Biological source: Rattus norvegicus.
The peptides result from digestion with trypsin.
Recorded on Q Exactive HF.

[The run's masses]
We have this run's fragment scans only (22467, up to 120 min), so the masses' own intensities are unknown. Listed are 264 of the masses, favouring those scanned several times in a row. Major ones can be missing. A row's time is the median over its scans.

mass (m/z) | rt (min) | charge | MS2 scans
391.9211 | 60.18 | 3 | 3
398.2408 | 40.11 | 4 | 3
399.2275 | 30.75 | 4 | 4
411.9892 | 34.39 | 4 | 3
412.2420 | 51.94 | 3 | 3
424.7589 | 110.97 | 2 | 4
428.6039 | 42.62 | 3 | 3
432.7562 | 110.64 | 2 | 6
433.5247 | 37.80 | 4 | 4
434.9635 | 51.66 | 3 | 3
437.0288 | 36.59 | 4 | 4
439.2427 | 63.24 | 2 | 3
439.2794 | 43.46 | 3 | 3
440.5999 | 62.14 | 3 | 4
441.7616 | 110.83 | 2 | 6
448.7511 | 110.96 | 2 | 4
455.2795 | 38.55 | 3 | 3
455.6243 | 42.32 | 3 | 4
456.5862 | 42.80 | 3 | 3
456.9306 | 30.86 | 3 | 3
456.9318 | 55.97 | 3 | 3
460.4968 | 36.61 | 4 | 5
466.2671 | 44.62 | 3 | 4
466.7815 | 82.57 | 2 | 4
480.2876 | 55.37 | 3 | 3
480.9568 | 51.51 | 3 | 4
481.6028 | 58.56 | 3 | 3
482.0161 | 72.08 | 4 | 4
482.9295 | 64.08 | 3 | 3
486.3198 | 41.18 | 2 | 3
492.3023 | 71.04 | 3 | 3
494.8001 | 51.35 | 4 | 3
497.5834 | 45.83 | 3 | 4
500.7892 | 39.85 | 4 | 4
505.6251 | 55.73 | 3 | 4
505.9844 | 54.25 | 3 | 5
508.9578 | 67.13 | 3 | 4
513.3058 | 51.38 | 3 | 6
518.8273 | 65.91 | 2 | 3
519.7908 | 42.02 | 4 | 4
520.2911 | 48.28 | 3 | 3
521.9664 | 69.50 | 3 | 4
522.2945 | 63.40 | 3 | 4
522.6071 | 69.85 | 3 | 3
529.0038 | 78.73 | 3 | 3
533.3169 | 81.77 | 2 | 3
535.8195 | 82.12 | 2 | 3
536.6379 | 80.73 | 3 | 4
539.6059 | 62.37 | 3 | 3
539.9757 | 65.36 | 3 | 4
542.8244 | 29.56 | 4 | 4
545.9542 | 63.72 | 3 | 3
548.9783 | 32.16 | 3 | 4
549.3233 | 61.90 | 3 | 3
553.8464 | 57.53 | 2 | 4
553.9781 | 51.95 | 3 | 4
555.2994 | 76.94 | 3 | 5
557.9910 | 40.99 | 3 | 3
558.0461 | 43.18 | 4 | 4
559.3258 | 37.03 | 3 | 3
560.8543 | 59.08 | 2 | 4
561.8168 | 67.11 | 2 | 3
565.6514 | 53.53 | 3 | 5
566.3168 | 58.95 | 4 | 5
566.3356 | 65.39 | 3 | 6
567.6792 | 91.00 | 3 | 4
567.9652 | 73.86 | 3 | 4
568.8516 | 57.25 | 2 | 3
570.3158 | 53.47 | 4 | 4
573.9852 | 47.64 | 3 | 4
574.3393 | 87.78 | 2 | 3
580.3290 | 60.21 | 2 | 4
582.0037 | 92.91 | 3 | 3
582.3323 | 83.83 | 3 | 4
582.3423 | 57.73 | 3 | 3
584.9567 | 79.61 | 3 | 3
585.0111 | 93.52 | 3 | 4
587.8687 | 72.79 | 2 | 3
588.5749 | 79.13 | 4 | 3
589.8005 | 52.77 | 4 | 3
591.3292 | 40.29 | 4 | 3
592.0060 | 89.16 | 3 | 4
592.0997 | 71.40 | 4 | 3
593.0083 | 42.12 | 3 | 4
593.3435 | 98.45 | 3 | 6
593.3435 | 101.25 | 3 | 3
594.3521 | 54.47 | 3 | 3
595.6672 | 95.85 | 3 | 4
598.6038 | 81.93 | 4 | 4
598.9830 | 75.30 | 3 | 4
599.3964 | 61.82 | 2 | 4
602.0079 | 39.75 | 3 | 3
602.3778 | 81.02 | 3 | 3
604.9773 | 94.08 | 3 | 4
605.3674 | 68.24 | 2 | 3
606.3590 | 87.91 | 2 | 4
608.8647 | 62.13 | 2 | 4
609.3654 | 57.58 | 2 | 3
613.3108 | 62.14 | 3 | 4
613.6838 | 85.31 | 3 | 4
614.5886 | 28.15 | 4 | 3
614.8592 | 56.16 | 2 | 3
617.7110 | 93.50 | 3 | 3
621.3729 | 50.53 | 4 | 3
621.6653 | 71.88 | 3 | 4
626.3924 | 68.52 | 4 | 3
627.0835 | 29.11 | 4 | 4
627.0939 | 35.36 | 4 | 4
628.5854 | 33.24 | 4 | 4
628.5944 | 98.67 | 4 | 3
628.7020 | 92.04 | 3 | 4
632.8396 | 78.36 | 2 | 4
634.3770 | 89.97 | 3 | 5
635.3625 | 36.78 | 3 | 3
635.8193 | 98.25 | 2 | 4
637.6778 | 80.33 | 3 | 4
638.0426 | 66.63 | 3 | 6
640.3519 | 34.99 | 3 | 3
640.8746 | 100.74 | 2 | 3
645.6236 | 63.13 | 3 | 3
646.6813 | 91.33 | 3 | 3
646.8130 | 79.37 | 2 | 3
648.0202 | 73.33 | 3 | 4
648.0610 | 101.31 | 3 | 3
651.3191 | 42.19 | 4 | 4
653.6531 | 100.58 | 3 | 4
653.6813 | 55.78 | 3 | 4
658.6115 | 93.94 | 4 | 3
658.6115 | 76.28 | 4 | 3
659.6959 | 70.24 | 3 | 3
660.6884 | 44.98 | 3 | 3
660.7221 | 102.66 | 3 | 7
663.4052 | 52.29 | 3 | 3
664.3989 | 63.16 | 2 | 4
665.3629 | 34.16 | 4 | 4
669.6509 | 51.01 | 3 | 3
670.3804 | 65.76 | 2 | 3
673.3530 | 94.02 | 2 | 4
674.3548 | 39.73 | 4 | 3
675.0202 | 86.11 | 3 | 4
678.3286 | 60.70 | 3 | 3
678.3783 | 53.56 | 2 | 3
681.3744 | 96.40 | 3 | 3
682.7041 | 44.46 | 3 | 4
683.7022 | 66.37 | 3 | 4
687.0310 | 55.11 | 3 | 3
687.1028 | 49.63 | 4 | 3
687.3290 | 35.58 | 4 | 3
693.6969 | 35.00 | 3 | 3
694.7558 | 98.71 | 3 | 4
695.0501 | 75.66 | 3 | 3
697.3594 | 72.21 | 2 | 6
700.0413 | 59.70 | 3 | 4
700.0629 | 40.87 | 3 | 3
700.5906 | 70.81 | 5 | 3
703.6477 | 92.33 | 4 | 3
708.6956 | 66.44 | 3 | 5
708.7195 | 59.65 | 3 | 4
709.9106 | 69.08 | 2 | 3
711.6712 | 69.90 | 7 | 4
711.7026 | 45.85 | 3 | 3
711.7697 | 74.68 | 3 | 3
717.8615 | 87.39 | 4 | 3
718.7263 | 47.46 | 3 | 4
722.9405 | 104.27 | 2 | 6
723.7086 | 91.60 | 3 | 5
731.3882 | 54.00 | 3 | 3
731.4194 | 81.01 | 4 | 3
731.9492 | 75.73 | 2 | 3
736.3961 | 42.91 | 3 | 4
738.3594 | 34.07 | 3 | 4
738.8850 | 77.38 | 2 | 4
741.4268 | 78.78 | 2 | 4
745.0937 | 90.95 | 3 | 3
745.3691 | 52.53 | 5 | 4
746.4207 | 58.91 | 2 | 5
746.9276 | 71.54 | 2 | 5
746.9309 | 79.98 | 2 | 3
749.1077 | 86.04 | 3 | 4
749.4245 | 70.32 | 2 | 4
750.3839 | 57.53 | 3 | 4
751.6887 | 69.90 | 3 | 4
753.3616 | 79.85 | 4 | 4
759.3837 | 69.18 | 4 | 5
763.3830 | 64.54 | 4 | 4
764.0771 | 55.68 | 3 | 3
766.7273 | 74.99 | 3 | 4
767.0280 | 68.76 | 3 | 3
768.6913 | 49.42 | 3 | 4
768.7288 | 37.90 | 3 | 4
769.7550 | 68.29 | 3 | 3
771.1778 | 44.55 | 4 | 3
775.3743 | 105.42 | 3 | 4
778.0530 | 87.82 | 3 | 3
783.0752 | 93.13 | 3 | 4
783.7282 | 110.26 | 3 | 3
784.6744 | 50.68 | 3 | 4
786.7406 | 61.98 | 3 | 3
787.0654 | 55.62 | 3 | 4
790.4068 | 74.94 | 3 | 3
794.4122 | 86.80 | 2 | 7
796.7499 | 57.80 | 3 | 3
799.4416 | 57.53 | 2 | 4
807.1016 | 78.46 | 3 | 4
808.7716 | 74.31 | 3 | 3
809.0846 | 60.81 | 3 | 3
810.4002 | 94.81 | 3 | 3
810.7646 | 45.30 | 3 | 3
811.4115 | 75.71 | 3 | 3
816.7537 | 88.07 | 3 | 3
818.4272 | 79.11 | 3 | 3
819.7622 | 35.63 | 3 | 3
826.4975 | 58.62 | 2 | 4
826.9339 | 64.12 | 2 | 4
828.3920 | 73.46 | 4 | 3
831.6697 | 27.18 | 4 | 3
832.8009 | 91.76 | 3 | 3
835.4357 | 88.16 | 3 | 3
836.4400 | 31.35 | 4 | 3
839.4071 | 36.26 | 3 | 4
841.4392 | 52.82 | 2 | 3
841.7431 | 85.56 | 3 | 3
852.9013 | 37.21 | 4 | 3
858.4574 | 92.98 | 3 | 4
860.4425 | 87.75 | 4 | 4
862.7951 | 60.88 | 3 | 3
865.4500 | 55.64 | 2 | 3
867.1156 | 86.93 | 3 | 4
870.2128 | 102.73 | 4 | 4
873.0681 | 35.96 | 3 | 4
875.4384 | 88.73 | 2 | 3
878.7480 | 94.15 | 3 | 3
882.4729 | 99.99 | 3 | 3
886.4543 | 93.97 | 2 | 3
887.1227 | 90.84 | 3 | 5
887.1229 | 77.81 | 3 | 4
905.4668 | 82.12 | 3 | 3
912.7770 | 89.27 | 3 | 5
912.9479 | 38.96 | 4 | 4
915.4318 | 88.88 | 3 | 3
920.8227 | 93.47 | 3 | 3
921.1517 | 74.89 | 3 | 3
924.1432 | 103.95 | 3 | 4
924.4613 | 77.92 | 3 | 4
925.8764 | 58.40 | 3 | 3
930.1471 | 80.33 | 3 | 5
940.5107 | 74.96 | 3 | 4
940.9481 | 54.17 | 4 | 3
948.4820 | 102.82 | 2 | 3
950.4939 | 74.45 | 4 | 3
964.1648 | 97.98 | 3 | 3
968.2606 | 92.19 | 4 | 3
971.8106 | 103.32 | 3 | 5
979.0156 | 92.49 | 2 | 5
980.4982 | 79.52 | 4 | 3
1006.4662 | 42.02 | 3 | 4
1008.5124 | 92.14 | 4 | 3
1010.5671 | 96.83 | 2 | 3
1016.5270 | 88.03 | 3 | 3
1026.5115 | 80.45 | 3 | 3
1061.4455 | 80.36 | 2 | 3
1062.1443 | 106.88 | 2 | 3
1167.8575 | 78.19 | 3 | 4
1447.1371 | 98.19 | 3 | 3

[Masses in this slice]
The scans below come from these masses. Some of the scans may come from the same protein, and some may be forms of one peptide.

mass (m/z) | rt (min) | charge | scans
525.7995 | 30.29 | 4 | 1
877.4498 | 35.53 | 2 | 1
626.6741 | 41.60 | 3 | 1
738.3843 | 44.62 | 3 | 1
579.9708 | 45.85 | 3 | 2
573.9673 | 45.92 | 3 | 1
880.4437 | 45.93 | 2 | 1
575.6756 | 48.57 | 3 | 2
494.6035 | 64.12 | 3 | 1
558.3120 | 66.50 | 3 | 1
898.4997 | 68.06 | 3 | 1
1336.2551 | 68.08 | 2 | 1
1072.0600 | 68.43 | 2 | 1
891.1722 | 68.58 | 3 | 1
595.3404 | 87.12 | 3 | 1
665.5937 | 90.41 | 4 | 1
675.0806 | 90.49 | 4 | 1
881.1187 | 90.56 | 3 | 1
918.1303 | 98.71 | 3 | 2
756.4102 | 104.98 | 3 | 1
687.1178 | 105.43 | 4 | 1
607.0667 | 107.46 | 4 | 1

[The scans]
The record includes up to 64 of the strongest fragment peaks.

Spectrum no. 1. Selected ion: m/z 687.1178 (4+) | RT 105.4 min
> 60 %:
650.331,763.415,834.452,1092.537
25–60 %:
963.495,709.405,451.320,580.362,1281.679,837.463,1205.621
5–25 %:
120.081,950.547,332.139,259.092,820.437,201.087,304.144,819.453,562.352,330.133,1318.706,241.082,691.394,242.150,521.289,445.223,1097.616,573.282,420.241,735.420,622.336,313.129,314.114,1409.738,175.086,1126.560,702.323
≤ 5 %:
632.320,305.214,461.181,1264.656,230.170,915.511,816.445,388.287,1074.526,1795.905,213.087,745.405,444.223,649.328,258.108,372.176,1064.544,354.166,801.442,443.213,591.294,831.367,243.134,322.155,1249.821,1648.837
Proposed sequence: [+304.2071]-DTELAEELLQW[+15.9949]FLQEEK[+304.2071] 75%
Peak identities:
* 650.331 = b3
* 763.415 = b4
* 834.452 = b5
* 1092.537 = b7
* 963.495 = b6
* 709.405 = y3
* 451.320 = y1
* 580.362 = y2
* 1281.679 = y7-H2O
* 837.463 = y4
* 1205.621 = b8
* 120.081 = imm F
* 950.547 = y5
* 259.092 = EE internal
* 820.437 = y4-NH3
* 201.087 = AE internal
* 819.453 = y4-H2O
* 562.352 = y2-H2O
* 1318.706 = b9
* 241.082 = EE-H2O internal
* 691.394 = y3-H2O
* 242.150 = LQ internal
* 521.289 = b2
* 1097.616 = y6
* 420.241 = b1
* 735.420 = a4
* 622.336 = a3
* 1409.738 = y8-H2O
* 632.320 = b3-H2O
* 305.214 = tag ion
* 816.445 = b5-H2O
* 1074.526 = b7-H2O
* 1795.905 = b12
* 745.405 = b4-H2O
* 444.223 = LQW[+15.9949] internal
* 258.108 = QE internal
* 372.176 = EEL internal
* 1064.544 = a7
* 354.166 = EEL-H2O internal
* 443.213 = ELAE internal
* 591.294 = LQW[+15.9949]F internal
* 243.134 = EL internal
* 1648.837 = b11

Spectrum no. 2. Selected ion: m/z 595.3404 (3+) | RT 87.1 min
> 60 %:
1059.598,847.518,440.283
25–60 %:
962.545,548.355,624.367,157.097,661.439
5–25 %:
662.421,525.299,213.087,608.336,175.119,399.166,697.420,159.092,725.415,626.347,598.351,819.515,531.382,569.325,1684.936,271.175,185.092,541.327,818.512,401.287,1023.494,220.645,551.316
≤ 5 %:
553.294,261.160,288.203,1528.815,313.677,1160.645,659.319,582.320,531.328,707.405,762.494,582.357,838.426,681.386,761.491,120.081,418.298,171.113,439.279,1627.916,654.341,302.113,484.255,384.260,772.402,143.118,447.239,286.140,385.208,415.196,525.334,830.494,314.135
Proposed sequence: [+304.2071]-VGYTPDWIFLLR 99%
Peak identities:
* 1059.598 = y8
* 847.518 = y6
* 962.545 = y7
* 548.355 = y4
* 624.367 = b3
* 661.439 = y5
* 213.087 = PD internal
* 175.119 = y1
* 399.166 = PDW internal
* 697.420 = a4
* 159.092 = imm W
* 725.415 = b4
* 271.175 = y2-NH3
* 185.092 = PD-CO internal
* 401.287 = y3
* 261.160 = IF internal
* 288.203 = y2
* 1160.645 = y9
* 659.319 = PDWIF internal
* 531.328 = y4-NH3
* 707.405 = b4-H2O
* 120.081 = imm F
* 302.113 = DW internal
* 384.260 = y3-NH3
* 772.402 = PDWIFL internal
* 447.239 = WIF internal
* 415.196 = DWI internal
* 830.494 = y6-NH3
* 314.135 = TPD internal

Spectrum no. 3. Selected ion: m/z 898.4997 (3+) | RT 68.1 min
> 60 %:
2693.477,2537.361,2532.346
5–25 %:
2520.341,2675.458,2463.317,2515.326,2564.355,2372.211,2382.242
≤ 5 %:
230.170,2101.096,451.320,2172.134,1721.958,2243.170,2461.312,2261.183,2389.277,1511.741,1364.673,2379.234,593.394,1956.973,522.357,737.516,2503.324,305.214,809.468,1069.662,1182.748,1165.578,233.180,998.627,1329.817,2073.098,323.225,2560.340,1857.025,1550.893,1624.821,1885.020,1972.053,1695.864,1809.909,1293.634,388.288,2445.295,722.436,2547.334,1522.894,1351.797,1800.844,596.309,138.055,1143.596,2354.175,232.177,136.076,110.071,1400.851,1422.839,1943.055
Proposed sequence: unknown

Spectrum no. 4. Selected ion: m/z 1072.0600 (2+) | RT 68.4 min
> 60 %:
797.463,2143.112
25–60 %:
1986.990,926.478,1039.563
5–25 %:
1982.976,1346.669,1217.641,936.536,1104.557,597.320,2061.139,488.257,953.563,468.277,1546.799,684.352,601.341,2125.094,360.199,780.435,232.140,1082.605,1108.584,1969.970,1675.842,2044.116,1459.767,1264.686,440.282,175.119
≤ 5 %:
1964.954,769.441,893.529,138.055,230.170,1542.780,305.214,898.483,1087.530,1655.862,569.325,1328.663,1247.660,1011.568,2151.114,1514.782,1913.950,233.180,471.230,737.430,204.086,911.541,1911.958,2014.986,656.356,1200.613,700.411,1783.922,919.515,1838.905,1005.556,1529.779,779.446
Proposed sequence: [+304.2071]-YESLELC[+47.9847]RPVLQQGR 90%
Peak identities:
* 797.463 = y7
* 2143.112 = p
* 926.478 = b5
* 1039.563 = b6
* 1346.669 = b8
* 1217.641 = y10
* 936.536 = y8-NH3
* 1104.557 = y9
* 597.320 = b2
* 488.257 = y4
* 953.563 = y8
* 468.277 = b1
* 1546.799 = y13
* 684.352 = b3
* 601.341 = y5
* 360.199 = y3
* 780.435 = y7-NH3
* 232.140 = y2
* 1675.842 = y14
* 1459.767 = y12
* 440.282 = a1
* 175.119 = y1
* 1542.780 = b10
* 305.214 = tag ion
* 898.483 = a5
* 1087.530 = y9-NH3
* 1655.862 = b11
* 569.325 = a2
* 1011.568 = a6
* 1514.782 = a10
* 471.230 = y4-NH3
* 656.356 = a3
* 1200.613 = y10-NH3
* 700.411 = y6
* 1783.922 = b12
* 1529.779 = y13-NH3

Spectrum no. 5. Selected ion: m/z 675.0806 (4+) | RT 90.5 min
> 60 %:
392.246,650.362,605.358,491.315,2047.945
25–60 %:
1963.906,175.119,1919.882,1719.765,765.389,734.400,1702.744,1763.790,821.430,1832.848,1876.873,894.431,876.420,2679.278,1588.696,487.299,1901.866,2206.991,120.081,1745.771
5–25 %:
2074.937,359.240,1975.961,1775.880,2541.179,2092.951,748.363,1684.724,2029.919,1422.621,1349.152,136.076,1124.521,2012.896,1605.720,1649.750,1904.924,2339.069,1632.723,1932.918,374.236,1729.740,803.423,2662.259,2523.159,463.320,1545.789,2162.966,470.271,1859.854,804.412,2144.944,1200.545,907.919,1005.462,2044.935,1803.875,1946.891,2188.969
Proposed sequence: [+304.2071]-SVNESLNNLFITEEDYQALR + a calcium ion in place of two protons (+37.947 Da) (site open) 90%
Peak identities:
* 392.246 = b1
* 650.362 = y5
* 605.358 = b3
* 491.315 = b2
* 2047.945 = b15
* 1963.906 = y16
* 175.119 = y1
* 765.389 = y6
* 734.400 = b4
* 1763.790 = y14
* 821.430 = b5
* 1876.873 = y15
* 894.431 = y7
* 876.420 = y7-H2O
* 487.299 = y4
* 2206.991 = y18
* 120.081 = imm F
* 1745.771 = y14-H2O
* 2074.937 = y17-H2O
* 359.240 = y3
* 1775.880 = a13
* 2092.951 = y17
* 748.363 = y6-NH3
* 2029.919 = b15-H2O
* 1422.621 = y11
* 1349.152 = p 2+
* 136.076 = imm Y
* 1649.750 = y13
* 1904.924 = a14
* 2339.069 = b17
* 1632.723 = y13-NH3
* 1932.918 = b14
* 803.423 = b5-H2O
* 463.320 = a2
* 470.271 = y4-NH3
* 1859.854 = y15-NH3
* 804.412 = b5-NH3
* 1803.875 = b13
* 1946.891 = y16-NH3
* 2188.969 = y18-H2O

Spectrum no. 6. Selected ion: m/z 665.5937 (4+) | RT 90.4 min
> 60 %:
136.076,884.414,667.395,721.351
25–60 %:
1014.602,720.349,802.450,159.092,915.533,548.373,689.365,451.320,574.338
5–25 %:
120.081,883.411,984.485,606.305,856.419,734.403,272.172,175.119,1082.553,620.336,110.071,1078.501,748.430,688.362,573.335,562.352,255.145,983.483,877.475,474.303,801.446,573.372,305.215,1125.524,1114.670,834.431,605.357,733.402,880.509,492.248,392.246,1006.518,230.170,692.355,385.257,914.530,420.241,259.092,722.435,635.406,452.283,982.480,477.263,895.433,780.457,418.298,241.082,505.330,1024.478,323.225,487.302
Relative to scan 5, this peptide measures about 37.95 Da lighter. Recurring here: scan 5's b1, b3, b4, y1 and y4.
Proposed sequence: [+304.2071]-SVNESLNNLFITEEDYQALR 90%
Peak identities:
* 136.076 = imm Y
* 120.081 = imm F
* 734.403 = b4
* 175.119 = y1
* 305.215 = tag ion
* 605.357 = b3
* 392.246 = b1
* 487.302 = y4
Probably co-isolated: [+304.2071]-DGENYVVLLDSTLPR (3+, m/z 665.70): y2 272.172, y3 385.257, b2 477.263, y5 573.335, b3 606.305, y6 688.362, b4 720.349, y7 801.446, b5 883.411, y8 914.530, b6 982.480

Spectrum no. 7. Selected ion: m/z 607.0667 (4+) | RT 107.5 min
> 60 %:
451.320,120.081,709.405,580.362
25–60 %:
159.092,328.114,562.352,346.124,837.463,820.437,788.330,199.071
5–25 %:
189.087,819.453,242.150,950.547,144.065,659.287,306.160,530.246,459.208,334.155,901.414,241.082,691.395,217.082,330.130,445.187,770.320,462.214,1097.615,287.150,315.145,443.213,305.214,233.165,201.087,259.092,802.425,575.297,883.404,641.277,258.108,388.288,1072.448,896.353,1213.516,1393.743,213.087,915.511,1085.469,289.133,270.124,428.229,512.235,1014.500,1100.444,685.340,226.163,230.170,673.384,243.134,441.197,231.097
Proposed sequence: DTELAEELLQWFLQEEK[+304.2071] 99%
Peak identities:
* 451.320 = y1
* 120.081 = imm F
* 709.405 = y3
* 580.362 = y2
* 159.092 = imm W
* 328.114 = b3-H2O
* 562.352 = y2-H2O
* 346.124 = b3
* 837.463 = y4
* 820.437 = y4-NH3
* 788.330 = b7
* 199.071 = b2-H2O
* 189.087 = a2
* 819.453 = y4-H2O
* 242.150 = LQ internal
* 950.547 = y5
* 659.287 = b6
* 306.160 = WF-CO internal
* 530.246 = b5
* 459.208 = b4
* 334.155 = WF internal
* 901.414 = b8
* 241.082 = EE-H2O internal
* 691.395 = y3-H2O
* 217.082 = b2
* 330.130 = AEE internal
* 770.320 = b7-H2O
* 462.214 = QWF internal
* 1097.615 = y6
* 287.150 = QW-CO internal
* 315.145 = QW internal
* 443.213 = ELAE internal
* 305.214 = tag ion
* 201.087 = AE internal
* 259.092 = EE internal
* 575.297 = LQWF internal
* 883.404 = b8-H2O
* 641.277 = b6-H2O
* 258.108 = QE internal
* 1393.743 = y8-H2O
* 213.087 = TE-H2O internal
* 428.229 = LQW internal
* 512.235 = b5-H2O
* 1014.500 = b9
* 226.163 = y1 2+
* 243.134 = EL internal
* 441.197 = b4-H2O
* 231.097 = TE internal

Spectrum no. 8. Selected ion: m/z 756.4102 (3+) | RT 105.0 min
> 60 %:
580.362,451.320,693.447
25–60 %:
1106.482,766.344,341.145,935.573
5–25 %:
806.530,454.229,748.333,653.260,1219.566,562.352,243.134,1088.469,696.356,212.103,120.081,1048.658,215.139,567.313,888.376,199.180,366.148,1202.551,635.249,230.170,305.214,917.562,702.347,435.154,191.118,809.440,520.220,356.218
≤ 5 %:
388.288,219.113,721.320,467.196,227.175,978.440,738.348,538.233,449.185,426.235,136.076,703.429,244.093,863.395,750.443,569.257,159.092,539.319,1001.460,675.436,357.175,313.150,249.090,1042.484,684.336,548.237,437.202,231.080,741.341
Proposed sequence: AFM[+15.9949]TADLPNELIELLEK[+304.2071] 99%
Peak identities:
* 580.362 = y2
* 451.320 = y1
* 693.447 = y3
* 1106.482 = b10
* 766.344 = b7
* 341.145 = PNE internal
* 935.573 = y5
* 806.530 = y4
* 454.229 = LPNE internal
* 748.333 = b7-H2O
* 653.260 = b6
* 1219.566 = b11
* 562.352 = y2-H2O
* 243.134 = EL internal
* 1088.469 = b10-H2O
* 696.356 = PNELIE internal
* 212.103 = PN internal
* 120.081 = imm F
* 1048.658 = y6
* 215.139 = EL-CO internal
* 567.313 = PNELI internal
* 199.180 = LI-CO internal
* 366.148 = b3
* 635.249 = b6-H2O
* 305.214 = tag ion
* 917.562 = y5-H2O
* 702.347 = b7-CH4SO
* 435.154 = M[+15.9949]TAD internal
* 191.118 = a2
* 520.220 = b5-H2O
* 356.218 = ELI internal
* 219.113 = b2
* 467.196 = b4
* 227.175 = LI internal
* 738.348 = a7
* 538.233 = b5
* 449.185 = b4-H2O
* 244.093 = NE internal
* 863.395 = b8
* 675.436 = y3-H2O
* 357.175 = NEL internal
* 249.090 = M[+15.9949]T internal
* 1042.484 = b10-CH4SO
* 231.080 = M[+15.9949]T-H2O internal

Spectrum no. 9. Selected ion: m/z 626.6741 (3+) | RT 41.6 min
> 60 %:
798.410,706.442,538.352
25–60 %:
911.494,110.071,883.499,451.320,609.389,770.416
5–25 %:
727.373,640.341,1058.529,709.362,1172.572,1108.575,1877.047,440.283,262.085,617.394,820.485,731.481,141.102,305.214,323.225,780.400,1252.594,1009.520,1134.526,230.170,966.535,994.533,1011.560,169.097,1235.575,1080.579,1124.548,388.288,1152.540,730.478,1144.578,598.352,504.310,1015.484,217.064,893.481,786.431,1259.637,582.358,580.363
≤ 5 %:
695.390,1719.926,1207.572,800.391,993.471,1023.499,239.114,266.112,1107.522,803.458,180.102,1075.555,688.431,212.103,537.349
Proposed sequence: RPISADSAIM[+15.9949]NPASK[+304.2071] 99%
Peak identities:
* 798.410 = b8
* 706.442 = y4
* 538.352 = y2
* 911.494 = b9
* 883.499 = a9
* 451.320 = y1
* 609.389 = y3
* 770.416 = a8
* 727.373 = b7
* 640.341 = b6
* 1058.529 = b10
* 709.362 = b7-H2O
* 1172.572 = b11
* 1108.575 = b11-CH4SO
* 262.085 = M[+15.9949]N internal
* 820.485 = y5
* 141.102 = PA-CO internal
* 305.214 = tag ion
* 780.400 = b8-H2O
* 1252.594 = b12-NH3
* 994.533 = b10-CH4SO
* 169.097 = PA internal
* 1144.578 = a11
* 893.481 = b9-H2O
* 803.458 = y5-NH3
* 688.431 = y4-H2O
* 212.103 = NP internal

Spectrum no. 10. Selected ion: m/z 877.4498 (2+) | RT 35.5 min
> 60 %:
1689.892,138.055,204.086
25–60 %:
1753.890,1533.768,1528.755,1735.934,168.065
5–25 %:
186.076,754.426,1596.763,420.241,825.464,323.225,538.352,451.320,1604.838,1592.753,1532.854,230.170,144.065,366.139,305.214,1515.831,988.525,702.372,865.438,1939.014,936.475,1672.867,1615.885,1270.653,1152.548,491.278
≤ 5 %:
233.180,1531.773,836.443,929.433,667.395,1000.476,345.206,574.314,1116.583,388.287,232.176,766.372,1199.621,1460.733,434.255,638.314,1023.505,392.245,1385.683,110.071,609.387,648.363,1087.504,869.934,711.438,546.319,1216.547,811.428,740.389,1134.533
Proposed sequence: [+304.2071]-DAM[+15.9949]QYASESK[+304.2071] 90%
Peak identities:
* 1753.890 = p
* 754.426 = y4
* 420.241 = b1
* 825.464 = y5
* 538.352 = y2
* 451.320 = y1
* 305.214 = tag ion
* 988.525 = y6
* 702.372 = b4-CH4SO
* 865.438 = b5-CH4SO
* 936.475 = b6-CH4SO
* 1270.653 = y9-CH4SO
* 1152.548 = b8-CH4SO
* 491.278 = b2
* 929.433 = b5
* 667.395 = y3
* 1000.476 = b6
* 574.314 = b3-CH4SO
* 1116.583 = y7
* 766.372 = b4
* 1199.621 = y8-CH4SO
* 638.314 = b3
* 1023.505 = b7-CH4SO
* 392.245 = a1
* 1087.504 = b7
* 1216.547 = b8

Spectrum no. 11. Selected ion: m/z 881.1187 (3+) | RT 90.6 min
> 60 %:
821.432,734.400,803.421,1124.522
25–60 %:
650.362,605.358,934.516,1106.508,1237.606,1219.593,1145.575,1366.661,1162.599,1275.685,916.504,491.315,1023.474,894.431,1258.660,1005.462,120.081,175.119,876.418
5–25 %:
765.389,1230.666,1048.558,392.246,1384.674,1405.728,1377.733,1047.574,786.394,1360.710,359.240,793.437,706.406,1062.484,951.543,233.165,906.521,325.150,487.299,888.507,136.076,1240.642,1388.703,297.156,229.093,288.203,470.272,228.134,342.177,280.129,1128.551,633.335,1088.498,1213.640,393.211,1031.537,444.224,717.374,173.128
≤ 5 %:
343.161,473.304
Proposed sequence: not identified

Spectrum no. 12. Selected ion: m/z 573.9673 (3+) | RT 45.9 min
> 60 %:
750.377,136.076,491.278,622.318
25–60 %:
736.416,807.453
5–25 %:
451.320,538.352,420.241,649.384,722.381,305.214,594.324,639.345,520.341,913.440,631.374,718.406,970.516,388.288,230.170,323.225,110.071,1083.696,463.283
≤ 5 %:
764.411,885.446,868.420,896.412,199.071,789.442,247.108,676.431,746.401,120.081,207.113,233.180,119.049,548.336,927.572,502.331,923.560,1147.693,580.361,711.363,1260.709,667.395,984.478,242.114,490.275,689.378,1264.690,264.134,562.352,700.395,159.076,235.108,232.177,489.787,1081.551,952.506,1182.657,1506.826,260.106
Proposed sequence: [+304.2071]-DAMQYASE[-18.0106]SK[+304.2071] 40% or [+304.2071]-DAMQYASES[-18.0106]K[+304.2071] 25% or [+304.2071]-DAMQYAS[-18.0106]ESK[+304.2071] 20%
Too few site-determining ions to place the modification firmly.
Peak identities for the leading candidate:
* 750.377 = b4
* 136.076 = imm Y
* 491.278 = b2
* 622.318 = b3
* 736.416 = y4
* 807.453 = y5
* 451.320 = y1
* 538.352 = y2
* 420.241 = b1
* 649.384 = y3
* 722.381 = a4
* 305.214 = tag ion
* 594.324 = a3
* 520.341 = y2-H2O
* 913.440 = b5
* 631.374 = y3-H2O
* 718.406 = y4-H2O
* 970.516 = y6
* 463.283 = a2
* 885.446 = a5
* 896.412 = b5-NH3
* 199.071 = SE[-18.0106] internal
* 789.442 = y5-H2O
* 207.113 = YA-CO internal
* 984.478 = b6
* 159.076 = AS internal
* 235.108 = YA internal
* 1081.551 = y7-NH3
* 952.506 = y6-H2O
* 260.106 = MQ internal

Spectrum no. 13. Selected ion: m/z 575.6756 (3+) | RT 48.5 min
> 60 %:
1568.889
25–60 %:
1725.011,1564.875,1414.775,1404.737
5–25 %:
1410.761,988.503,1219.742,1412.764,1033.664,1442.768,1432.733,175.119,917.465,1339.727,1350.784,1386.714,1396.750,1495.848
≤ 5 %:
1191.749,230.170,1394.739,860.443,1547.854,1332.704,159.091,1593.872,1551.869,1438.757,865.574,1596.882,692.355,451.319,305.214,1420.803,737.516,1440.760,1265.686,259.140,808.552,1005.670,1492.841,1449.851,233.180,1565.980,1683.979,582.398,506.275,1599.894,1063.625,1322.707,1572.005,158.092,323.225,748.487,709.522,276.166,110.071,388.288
Proposed sequence: [+304.2071]-K[+304.2071]AGPAWMVTR 99%
Peak identities:
* 1725.011 = p
* 988.503 = y9
* 1219.742 = b6
* 1033.664 = b5
* 175.119 = y1
* 917.465 = y8
* 1350.784 = b7
* 1191.749 = a6
* 860.443 = y7
* 159.091 = imm W
* 865.574 = b3
* 692.355 = y5
* 305.214 = tag ion
* 737.516 = b1
* 259.140 = y2-NH3
* 808.552 = b2
* 1005.670 = a5
* 1449.851 = b8
* 506.275 = y4
* 158.092 = y1-NH3
* 709.522 = a1
* 276.166 = y2

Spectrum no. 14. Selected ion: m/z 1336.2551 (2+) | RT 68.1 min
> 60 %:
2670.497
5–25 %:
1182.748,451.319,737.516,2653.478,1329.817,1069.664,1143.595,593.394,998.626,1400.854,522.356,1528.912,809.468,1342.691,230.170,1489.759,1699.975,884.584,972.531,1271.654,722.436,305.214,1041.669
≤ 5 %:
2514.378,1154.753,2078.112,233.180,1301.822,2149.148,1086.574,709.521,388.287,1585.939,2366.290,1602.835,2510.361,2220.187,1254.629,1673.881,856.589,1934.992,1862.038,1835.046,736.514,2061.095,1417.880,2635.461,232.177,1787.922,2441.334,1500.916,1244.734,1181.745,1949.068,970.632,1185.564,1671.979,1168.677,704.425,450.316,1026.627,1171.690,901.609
Proposed sequence: [+304.2071]-K[+304.2071]FNALFAQGNYSEAAK[+304.2071] 99%
Peak identities:
* 1182.748 = b5
* 451.319 = y1
* 737.516 = b1
* 1329.817 = b6
* 1069.664 = b4
* 1143.595 = y8
* 593.394 = y3
* 998.626 = b3
* 1400.854 = b7
* 522.356 = y2
* 1528.912 = b8
* 809.468 = y5
* 1342.691 = y10
* 1489.759 = y11
* 1699.975 = b10
* 884.584 = b2
* 972.531 = y6
* 1271.654 = y9
* 722.436 = y4
* 305.214 = tag ion
* 1041.669 = a4
* 1154.753 = a5
* 1301.822 = a6
* 1086.574 = y7
* 709.521 = a1
* 1585.939 = b9
* 1602.835 = y12
* 1254.629 = y9-NH3
* 1673.881 = y13
* 856.589 = a2
* 1934.992 = y15
* 2061.095 = b13-H2O
* 1787.922 = y14
* 1500.916 = a8
* 970.632 = a3
* 1671.979 = a10
* 704.425 = y4-H2O

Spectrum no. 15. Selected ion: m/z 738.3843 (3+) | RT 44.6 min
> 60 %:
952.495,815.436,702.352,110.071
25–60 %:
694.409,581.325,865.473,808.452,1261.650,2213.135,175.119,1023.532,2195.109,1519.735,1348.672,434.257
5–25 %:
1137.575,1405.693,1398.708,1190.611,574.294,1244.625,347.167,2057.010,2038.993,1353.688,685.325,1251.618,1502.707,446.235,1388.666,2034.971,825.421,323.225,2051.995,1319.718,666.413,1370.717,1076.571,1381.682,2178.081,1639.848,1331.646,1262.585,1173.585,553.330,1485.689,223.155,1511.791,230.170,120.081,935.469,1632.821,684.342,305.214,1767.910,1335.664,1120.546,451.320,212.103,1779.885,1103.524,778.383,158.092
Proposed sequence: [+304.2071]-EFINGPNNAHIQQVGDR 99%
Peak identities:
* 952.495 = y8
* 815.436 = y7
* 702.352 = y6
* 110.071 = imm H
* 694.409 = b3
* 581.325 = b2
* 865.473 = b5
* 808.452 = b4
* 1261.650 = b9
* 2213.135 = p
* 175.119 = y1
* 1023.532 = y9
* 1519.735 = y14
* 1348.672 = y12
* 434.257 = b1
* 1137.575 = y10
* 1405.693 = y13
* 1398.708 = b10
* 1190.611 = b8
* 574.294 = y5
* 1244.625 = b9-NH3
* 347.167 = y3
* 685.325 = y6-NH3
* 1251.618 = y11
* 1502.707 = y14-NH3
* 446.235 = y4
* 1388.666 = y13-NH3
* 666.413 = a3
* 1370.717 = a10
* 1076.571 = b7
* 1381.682 = b10-NH3
* 1639.848 = b12
* 1331.646 = y12-NH3
* 1173.585 = b8-NH3
* 553.330 = a2
* 1511.791 = b11
* 120.081 = imm F
* 935.469 = y8-NH3
* 1632.821 = y15
* 684.342 = y6-H2O
* 305.214 = tag ion
* 1767.910 = b13
* 1120.546 = y10-NH3
* 212.103 = PN internal
* 1779.885 = y16
* 158.092 = y1-NH3

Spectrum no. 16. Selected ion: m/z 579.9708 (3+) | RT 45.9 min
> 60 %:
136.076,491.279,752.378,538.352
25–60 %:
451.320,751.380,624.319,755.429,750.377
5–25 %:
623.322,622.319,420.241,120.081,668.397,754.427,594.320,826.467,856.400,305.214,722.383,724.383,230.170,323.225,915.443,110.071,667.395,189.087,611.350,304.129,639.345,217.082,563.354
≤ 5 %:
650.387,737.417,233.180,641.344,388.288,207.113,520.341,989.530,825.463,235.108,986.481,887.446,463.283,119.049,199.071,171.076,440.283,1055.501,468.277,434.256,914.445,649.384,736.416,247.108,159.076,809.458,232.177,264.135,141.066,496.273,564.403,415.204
Relative to scan 10, the neutral mass is about 15.99 Da lighter. The peaks in common include that scan's b1, b2, y1, y2, y3, y4 and y5. Moved by the same mass: scan 10's b3 to 622.319, b4 to 750.377.
Proposed sequence: [+304.2071]-DAMQYASESK[+304.2071] 99%
Peak identities:
* 136.076 = imm Y
* 491.279 = b2
* 538.352 = y2
* 451.320 = y1
* 624.319 = y8 2+
* 750.377 = b4
* 622.319 = b3
* 420.241 = b1
* 754.427 = y4
* 594.320 = a3
* 305.214 = tag ion
* 722.383 = a4
* 667.395 = y3
* 189.087 = SE-CO internal
* 217.082 = SE internal
* 207.113 = YA-CO internal
* 520.341 = y2-H2O
* 825.463 = y5
* 235.108 = YA internal
* 463.283 = a2
* 199.071 = SE-H2O internal
* 649.384 = y3-H2O
* 736.416 = y4-H2O
* 159.076 = AS internal
* 141.066 = AS-H2O internal

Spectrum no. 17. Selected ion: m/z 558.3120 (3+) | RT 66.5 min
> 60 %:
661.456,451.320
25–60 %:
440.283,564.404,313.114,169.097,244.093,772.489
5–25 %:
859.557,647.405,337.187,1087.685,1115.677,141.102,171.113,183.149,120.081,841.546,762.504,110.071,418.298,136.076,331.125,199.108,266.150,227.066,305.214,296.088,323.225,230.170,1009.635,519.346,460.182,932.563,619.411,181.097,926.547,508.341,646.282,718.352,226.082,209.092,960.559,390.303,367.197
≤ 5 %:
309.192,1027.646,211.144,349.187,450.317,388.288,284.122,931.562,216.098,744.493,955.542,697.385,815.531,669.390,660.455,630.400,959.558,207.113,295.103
Proposed sequence: DQSFPAPAPTPLK[+304.2071] 99%
Peak identities:
* 661.456 = y3
* 451.320 = y1
* 564.404 = y2
* 313.114 = b3-H2O
* 169.097 = PA internal
* 244.093 = b2
* 859.557 = y5
* 337.187 = PAPA internal
* 141.102 = PA-CO internal
* 171.113 = PT-CO internal
* 183.149 = PL-CO internal
* 120.081 = imm F
* 841.546 = y5-H2O
* 762.504 = y4
* 331.125 = b3
* 199.108 = PT internal
* 266.150 = PAP internal
* 227.066 = b2-NH3
* 305.214 = tag ion
* 1009.635 = y7-H2O
* 460.182 = b4-H2O
* 181.097 = PT-H2O internal
* 646.282 = b6
* 226.082 = b2-H2O
* 367.197 = PAPT internal
* 1027.646 = y7
* 211.144 = PL internal
* 216.098 = a2
* 744.493 = y4-H2O

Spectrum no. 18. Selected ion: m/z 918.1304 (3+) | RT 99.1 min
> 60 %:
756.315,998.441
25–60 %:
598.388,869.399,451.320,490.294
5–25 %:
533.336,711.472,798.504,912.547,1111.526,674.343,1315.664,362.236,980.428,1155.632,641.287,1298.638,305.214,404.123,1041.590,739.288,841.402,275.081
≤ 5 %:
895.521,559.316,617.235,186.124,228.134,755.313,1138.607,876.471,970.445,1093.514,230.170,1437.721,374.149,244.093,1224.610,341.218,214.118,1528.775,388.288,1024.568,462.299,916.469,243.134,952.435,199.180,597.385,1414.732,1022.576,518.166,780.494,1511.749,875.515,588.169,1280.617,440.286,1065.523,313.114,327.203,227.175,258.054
Proposed sequence: [+304.2071]-GQC[+47.9847]DLELINVC[+57.0215]NENSLFK[+304.2071] 90%
Peak identities:
* 756.315 = b4
* 998.441 = b6
* 598.388 = y2
* 869.399 = b5
* 451.320 = y1
* 490.294 = b2
* 711.472 = y3
* 798.504 = y4
* 912.547 = y5
* 1111.526 = b7
* 1315.664 = y8
* 362.236 = b1
* 980.428 = b6-H2O
* 1155.632 = y7
* 641.287 = b3
* 1298.638 = y8-NH3
* 305.214 = tag ion
* 404.123 = C[+57.0215]NE internal
* 1041.590 = y6
* 739.288 = b4-NH3
* 841.402 = a5
* 275.081 = C[+57.0215]N internal
* 895.521 = y5-NH3
* 186.124 = NV-CO internal
* 228.134 = IN internal
* 1138.607 = y7-NH3
* 970.445 = a6
* 1093.514 = b7-H2O
* 1437.721 = b10
* 374.149 = NVC[+57.0215] internal
* 244.093 = NE internal
* 1224.610 = b8
* 341.218 = LIN internal
* 214.118 = NV internal
* 1528.775 = y10
* 1024.568 = y6-NH3
* 462.299 = a2
* 243.134 = LE internal
* 199.180 = LI-CO internal
* 1414.732 = y9
* 518.166 = C[+57.0215]NEN internal
* 780.494 = y4-H2O
* 1511.749 = y10-NH3
* 440.286 = LINV internal
* 327.203 = INV internal
* 227.175 = LI internal

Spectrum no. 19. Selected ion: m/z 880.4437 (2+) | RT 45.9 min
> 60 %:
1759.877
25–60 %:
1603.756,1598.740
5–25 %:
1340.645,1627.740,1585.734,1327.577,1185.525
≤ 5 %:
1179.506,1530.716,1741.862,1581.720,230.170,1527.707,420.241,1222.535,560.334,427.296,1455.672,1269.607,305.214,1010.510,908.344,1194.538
Proposed sequence: [+304.2071]-DAMQYASESK[+304.2071] plus a sodium ion in place of a proton (+21.982 Da), site not determined 40%
Peak identities:
* 1759.877 = p
* 1340.645 = y9
* 420.241 = b1
* 1222.535 = b8
* 1269.607 = y8
* 305.214 = tag ion
* 1010.510 = y6
* 1194.538 = a8

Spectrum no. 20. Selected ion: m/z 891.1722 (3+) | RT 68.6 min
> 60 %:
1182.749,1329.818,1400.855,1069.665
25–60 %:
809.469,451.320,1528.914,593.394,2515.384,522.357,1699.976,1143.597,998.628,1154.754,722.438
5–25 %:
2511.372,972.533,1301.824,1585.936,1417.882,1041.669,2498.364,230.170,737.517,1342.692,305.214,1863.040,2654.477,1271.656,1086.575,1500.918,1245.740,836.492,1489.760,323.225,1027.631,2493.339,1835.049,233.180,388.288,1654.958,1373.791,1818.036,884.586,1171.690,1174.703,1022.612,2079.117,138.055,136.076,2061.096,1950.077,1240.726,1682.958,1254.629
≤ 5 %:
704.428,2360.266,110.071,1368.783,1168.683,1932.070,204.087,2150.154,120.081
Same neutral mass as scan 14, in a different charge state. Shared peaks include scan 14's y4, y5, y6, y7, y8, y9, y10 and y11.
Proposed sequence: [+304.2071]-K[+304.2071]FNALFAQGNYSEAAK[+304.2071] 99%
Peak identities:
* 1182.749 = b5
* 1329.818 = b6
* 1400.855 = b7
* 1069.665 = b4
* 809.469 = y5
* 451.320 = y1
* 1528.914 = b8
* 593.394 = y3
* 522.357 = y2
* 1699.976 = b10
* 1143.597 = y8
* 998.628 = b3
* 1154.754 = a5
* 722.438 = y4
* 972.533 = y6
* 1301.824 = a6
* 1585.936 = b9
* 1041.669 = a4
* 737.517 = b1
* 1342.692 = y10
* 305.214 = tag ion
* 1863.040 = b11
* 1271.656 = y9
* 1086.575 = y7
* 1500.918 = a8
* 1489.760 = y11
* 1835.049 = a11
* 884.586 = b2
* 2079.117 = b13
* 136.076 = imm Y
* 2061.096 = b13-H2O
* 1950.077 = b12
* 1682.958 = b10-NH3
* 1254.629 = y9-NH3
* 704.428 = y4-H2O
* 1932.070 = b12-H2O
* 2150.154 = b14
* 120.081 = imm F

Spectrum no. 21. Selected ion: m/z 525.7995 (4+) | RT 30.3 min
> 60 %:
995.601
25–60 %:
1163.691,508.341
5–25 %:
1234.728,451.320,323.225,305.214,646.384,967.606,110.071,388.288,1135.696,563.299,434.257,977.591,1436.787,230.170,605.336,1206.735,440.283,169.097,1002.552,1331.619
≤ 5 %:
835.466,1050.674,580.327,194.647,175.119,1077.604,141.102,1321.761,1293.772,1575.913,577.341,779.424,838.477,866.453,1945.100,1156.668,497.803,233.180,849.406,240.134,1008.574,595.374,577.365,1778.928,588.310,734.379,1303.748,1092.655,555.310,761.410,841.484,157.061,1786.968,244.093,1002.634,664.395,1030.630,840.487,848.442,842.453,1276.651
Proposed sequence: [+304.2071]-EEK[+304.2071]PAASDS[-18.0106]SGK[+304.2071] 75% or [+304.2071]-EEK[+304.2071]PAASDSS[-18.0106]GK[+304.2071] 10%
Too few site-determining ions to place the modification firmly.
Peak identities for the leading candidate:
* 995.601 = b3
* 1163.691 = b5
* 508.341 = y2
* 1234.728 = b6
* 451.320 = y1
* 305.214 = tag ion
* 646.384 = y4-H2O
* 967.606 = a3
* 1135.696 = a5
* 563.299 = b2
* 434.257 = b1
* 977.591 = b3-H2O
* 1436.787 = b8
* 1206.735 = a6
* 169.097 = PA internal
* 141.102 = PA-CO internal
* 1321.761 = b7
* 1293.772 = a7
* 779.424 = y5
* 866.453 = y6
* 240.134 = PAA internal
* 595.374 = y3
* 577.365 = y3-H2O
* 1303.748 = b7-H2O
* 1092.655 = b4
* 761.410 = y5-H2O
* 157.061 = S[-18.0106]S internal
* 664.395 = y4
* 848.442 = y6-H2O

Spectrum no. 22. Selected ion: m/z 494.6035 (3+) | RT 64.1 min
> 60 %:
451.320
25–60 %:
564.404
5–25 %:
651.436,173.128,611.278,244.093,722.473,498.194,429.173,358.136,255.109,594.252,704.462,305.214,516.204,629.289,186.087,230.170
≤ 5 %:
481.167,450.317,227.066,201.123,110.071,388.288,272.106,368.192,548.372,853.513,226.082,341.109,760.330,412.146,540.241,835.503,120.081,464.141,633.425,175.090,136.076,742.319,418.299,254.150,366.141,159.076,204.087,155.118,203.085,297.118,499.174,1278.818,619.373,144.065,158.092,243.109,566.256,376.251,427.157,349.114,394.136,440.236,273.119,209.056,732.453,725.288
Proposed sequence: DQNASIMASLK[+304.2071] 99%
Peak identities:
* 451.320 = y1
* 564.404 = y2
* 651.436 = y3
* 173.128 = SI-CO internal
* 611.278 = b6-H2O
* 244.093 = b2
* 722.473 = y4
* 498.194 = b5-H2O
* 429.173 = b4
* 358.136 = b3
* 255.109 = NAS-H2O internal
* 704.462 = y4-H2O
* 305.214 = tag ion
* 516.204 = b5
* 629.289 = b6
* 186.087 = NA internal
* 227.066 = b2-NH3
* 201.123 = SI internal
* 853.513 = y5
* 226.082 = b2-H2O
* 341.109 = b3-NH3
* 760.330 = b7
* 412.146 = b4-NH3
* 835.503 = y5-H2O
* 633.425 = y3-H2O
* 175.090 = MA-CO internal
* 742.319 = b7-H2O
* 159.076 = AS internal
* 203.085 = MA internal
* 499.174 = b5-NH3
* 158.092 = NA-CO internal
* 243.109 = QN internal
* 273.119 = NAS internal

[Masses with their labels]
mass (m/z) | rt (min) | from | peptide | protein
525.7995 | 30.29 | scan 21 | [+304.2071]-EEK[+304.2071]PAASDS[-18.0106]SGK[+304.2071] (site uncertain) | Tfg
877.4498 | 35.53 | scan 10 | [+304.2071]-DAM[+15.9949]QYASESK[+304.2071] | Cltc
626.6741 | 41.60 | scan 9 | RPISADSAIM[+15.9949]NPASK[+304.2071] | Cltc
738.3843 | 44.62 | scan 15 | [+304.2071]-EFINGPNNAHIQQVGDR | Cltc
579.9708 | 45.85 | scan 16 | [+304.2071]-DAMQYASESK[+304.2071] | Cltc
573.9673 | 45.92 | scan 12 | [+304.2071]-DAMQYASE[-18.0106]SK[+304.2071] (site uncertain) | Cltc
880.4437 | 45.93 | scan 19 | [+304.2071]-DAMQYASESK[+304.2071] with a sodium ion in place of a proton (+21.982 Da) (unlocalised) (only a guess) | Cltc, if the peptide is right
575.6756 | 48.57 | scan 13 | [+304.2071]-K[+304.2071]AGPAWMVTR | Map6
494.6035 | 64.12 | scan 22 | DQNASIMASLK[+304.2071] | Map6
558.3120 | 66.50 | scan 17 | DQSFPAPAPTPLK[+304.2071] | Map6
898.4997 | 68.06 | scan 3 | no label | -
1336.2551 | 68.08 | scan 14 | [+304.2071]-K[+304.2071]FNALFAQGNYSEAAK[+304.2071] | Cltc
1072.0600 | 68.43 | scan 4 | [+304.2071]-YESLELC[+47.9847]RPVLQQGR | Cltc
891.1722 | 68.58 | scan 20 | [+304.2071]-K[+304.2071]FNALFAQGNYSEAAK[+304.2071] | Cltc
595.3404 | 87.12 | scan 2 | [+304.2071]-VGYTPDWIFLLR | Cltc
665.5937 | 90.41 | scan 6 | [+304.2071]-SVNESLNNLFITEEDYQALR | Cltc
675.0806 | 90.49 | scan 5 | [+304.2071]-SVNESLNNLFITEEDYQALR with a calcium ion in place of two protons (+37.947 Da); the site is not settled | Cltc
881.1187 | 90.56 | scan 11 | no label | -
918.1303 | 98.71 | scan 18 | [+304.2071]-GQC[+47.9847]DLELINVC[+57.0215]NENSLFK[+304.2071] | Cltc
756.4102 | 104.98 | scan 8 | AFM[+15.9949]TADLPNELIELLEK[+304.2071] | Cltc
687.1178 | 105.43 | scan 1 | [+304.2071]-DTELAEELLQW[+15.9949]FLQEEK[+304.2071] (uncertain) | Cltc, if the peptide is right
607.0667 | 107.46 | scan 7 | DTELAEELLQWFLQEEK[+304.2071] | Cltc

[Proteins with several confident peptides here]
- Scans 2, 4, 5, 6, 7, 8, 9, 10, 12, 14, 15, 16, 18 and 20: 10 peptides of Clathrin heavy chain 1 (Cltc, P11442). These scans cover residues 64-78, 367-382, 430-444, 508-519, 924-941, 994-1010, 1188-1204, 1462-1481 and 1536-1562 of its 1675 residues. Scans 1 and 19 may belong here too.
- Scans 13, 17 and 22: 3 peptides of Microtubule-associated protein 6 (Map6, Q63560). These scans cover residues 238-247, 756-768 and 791-801 of its 952 residues.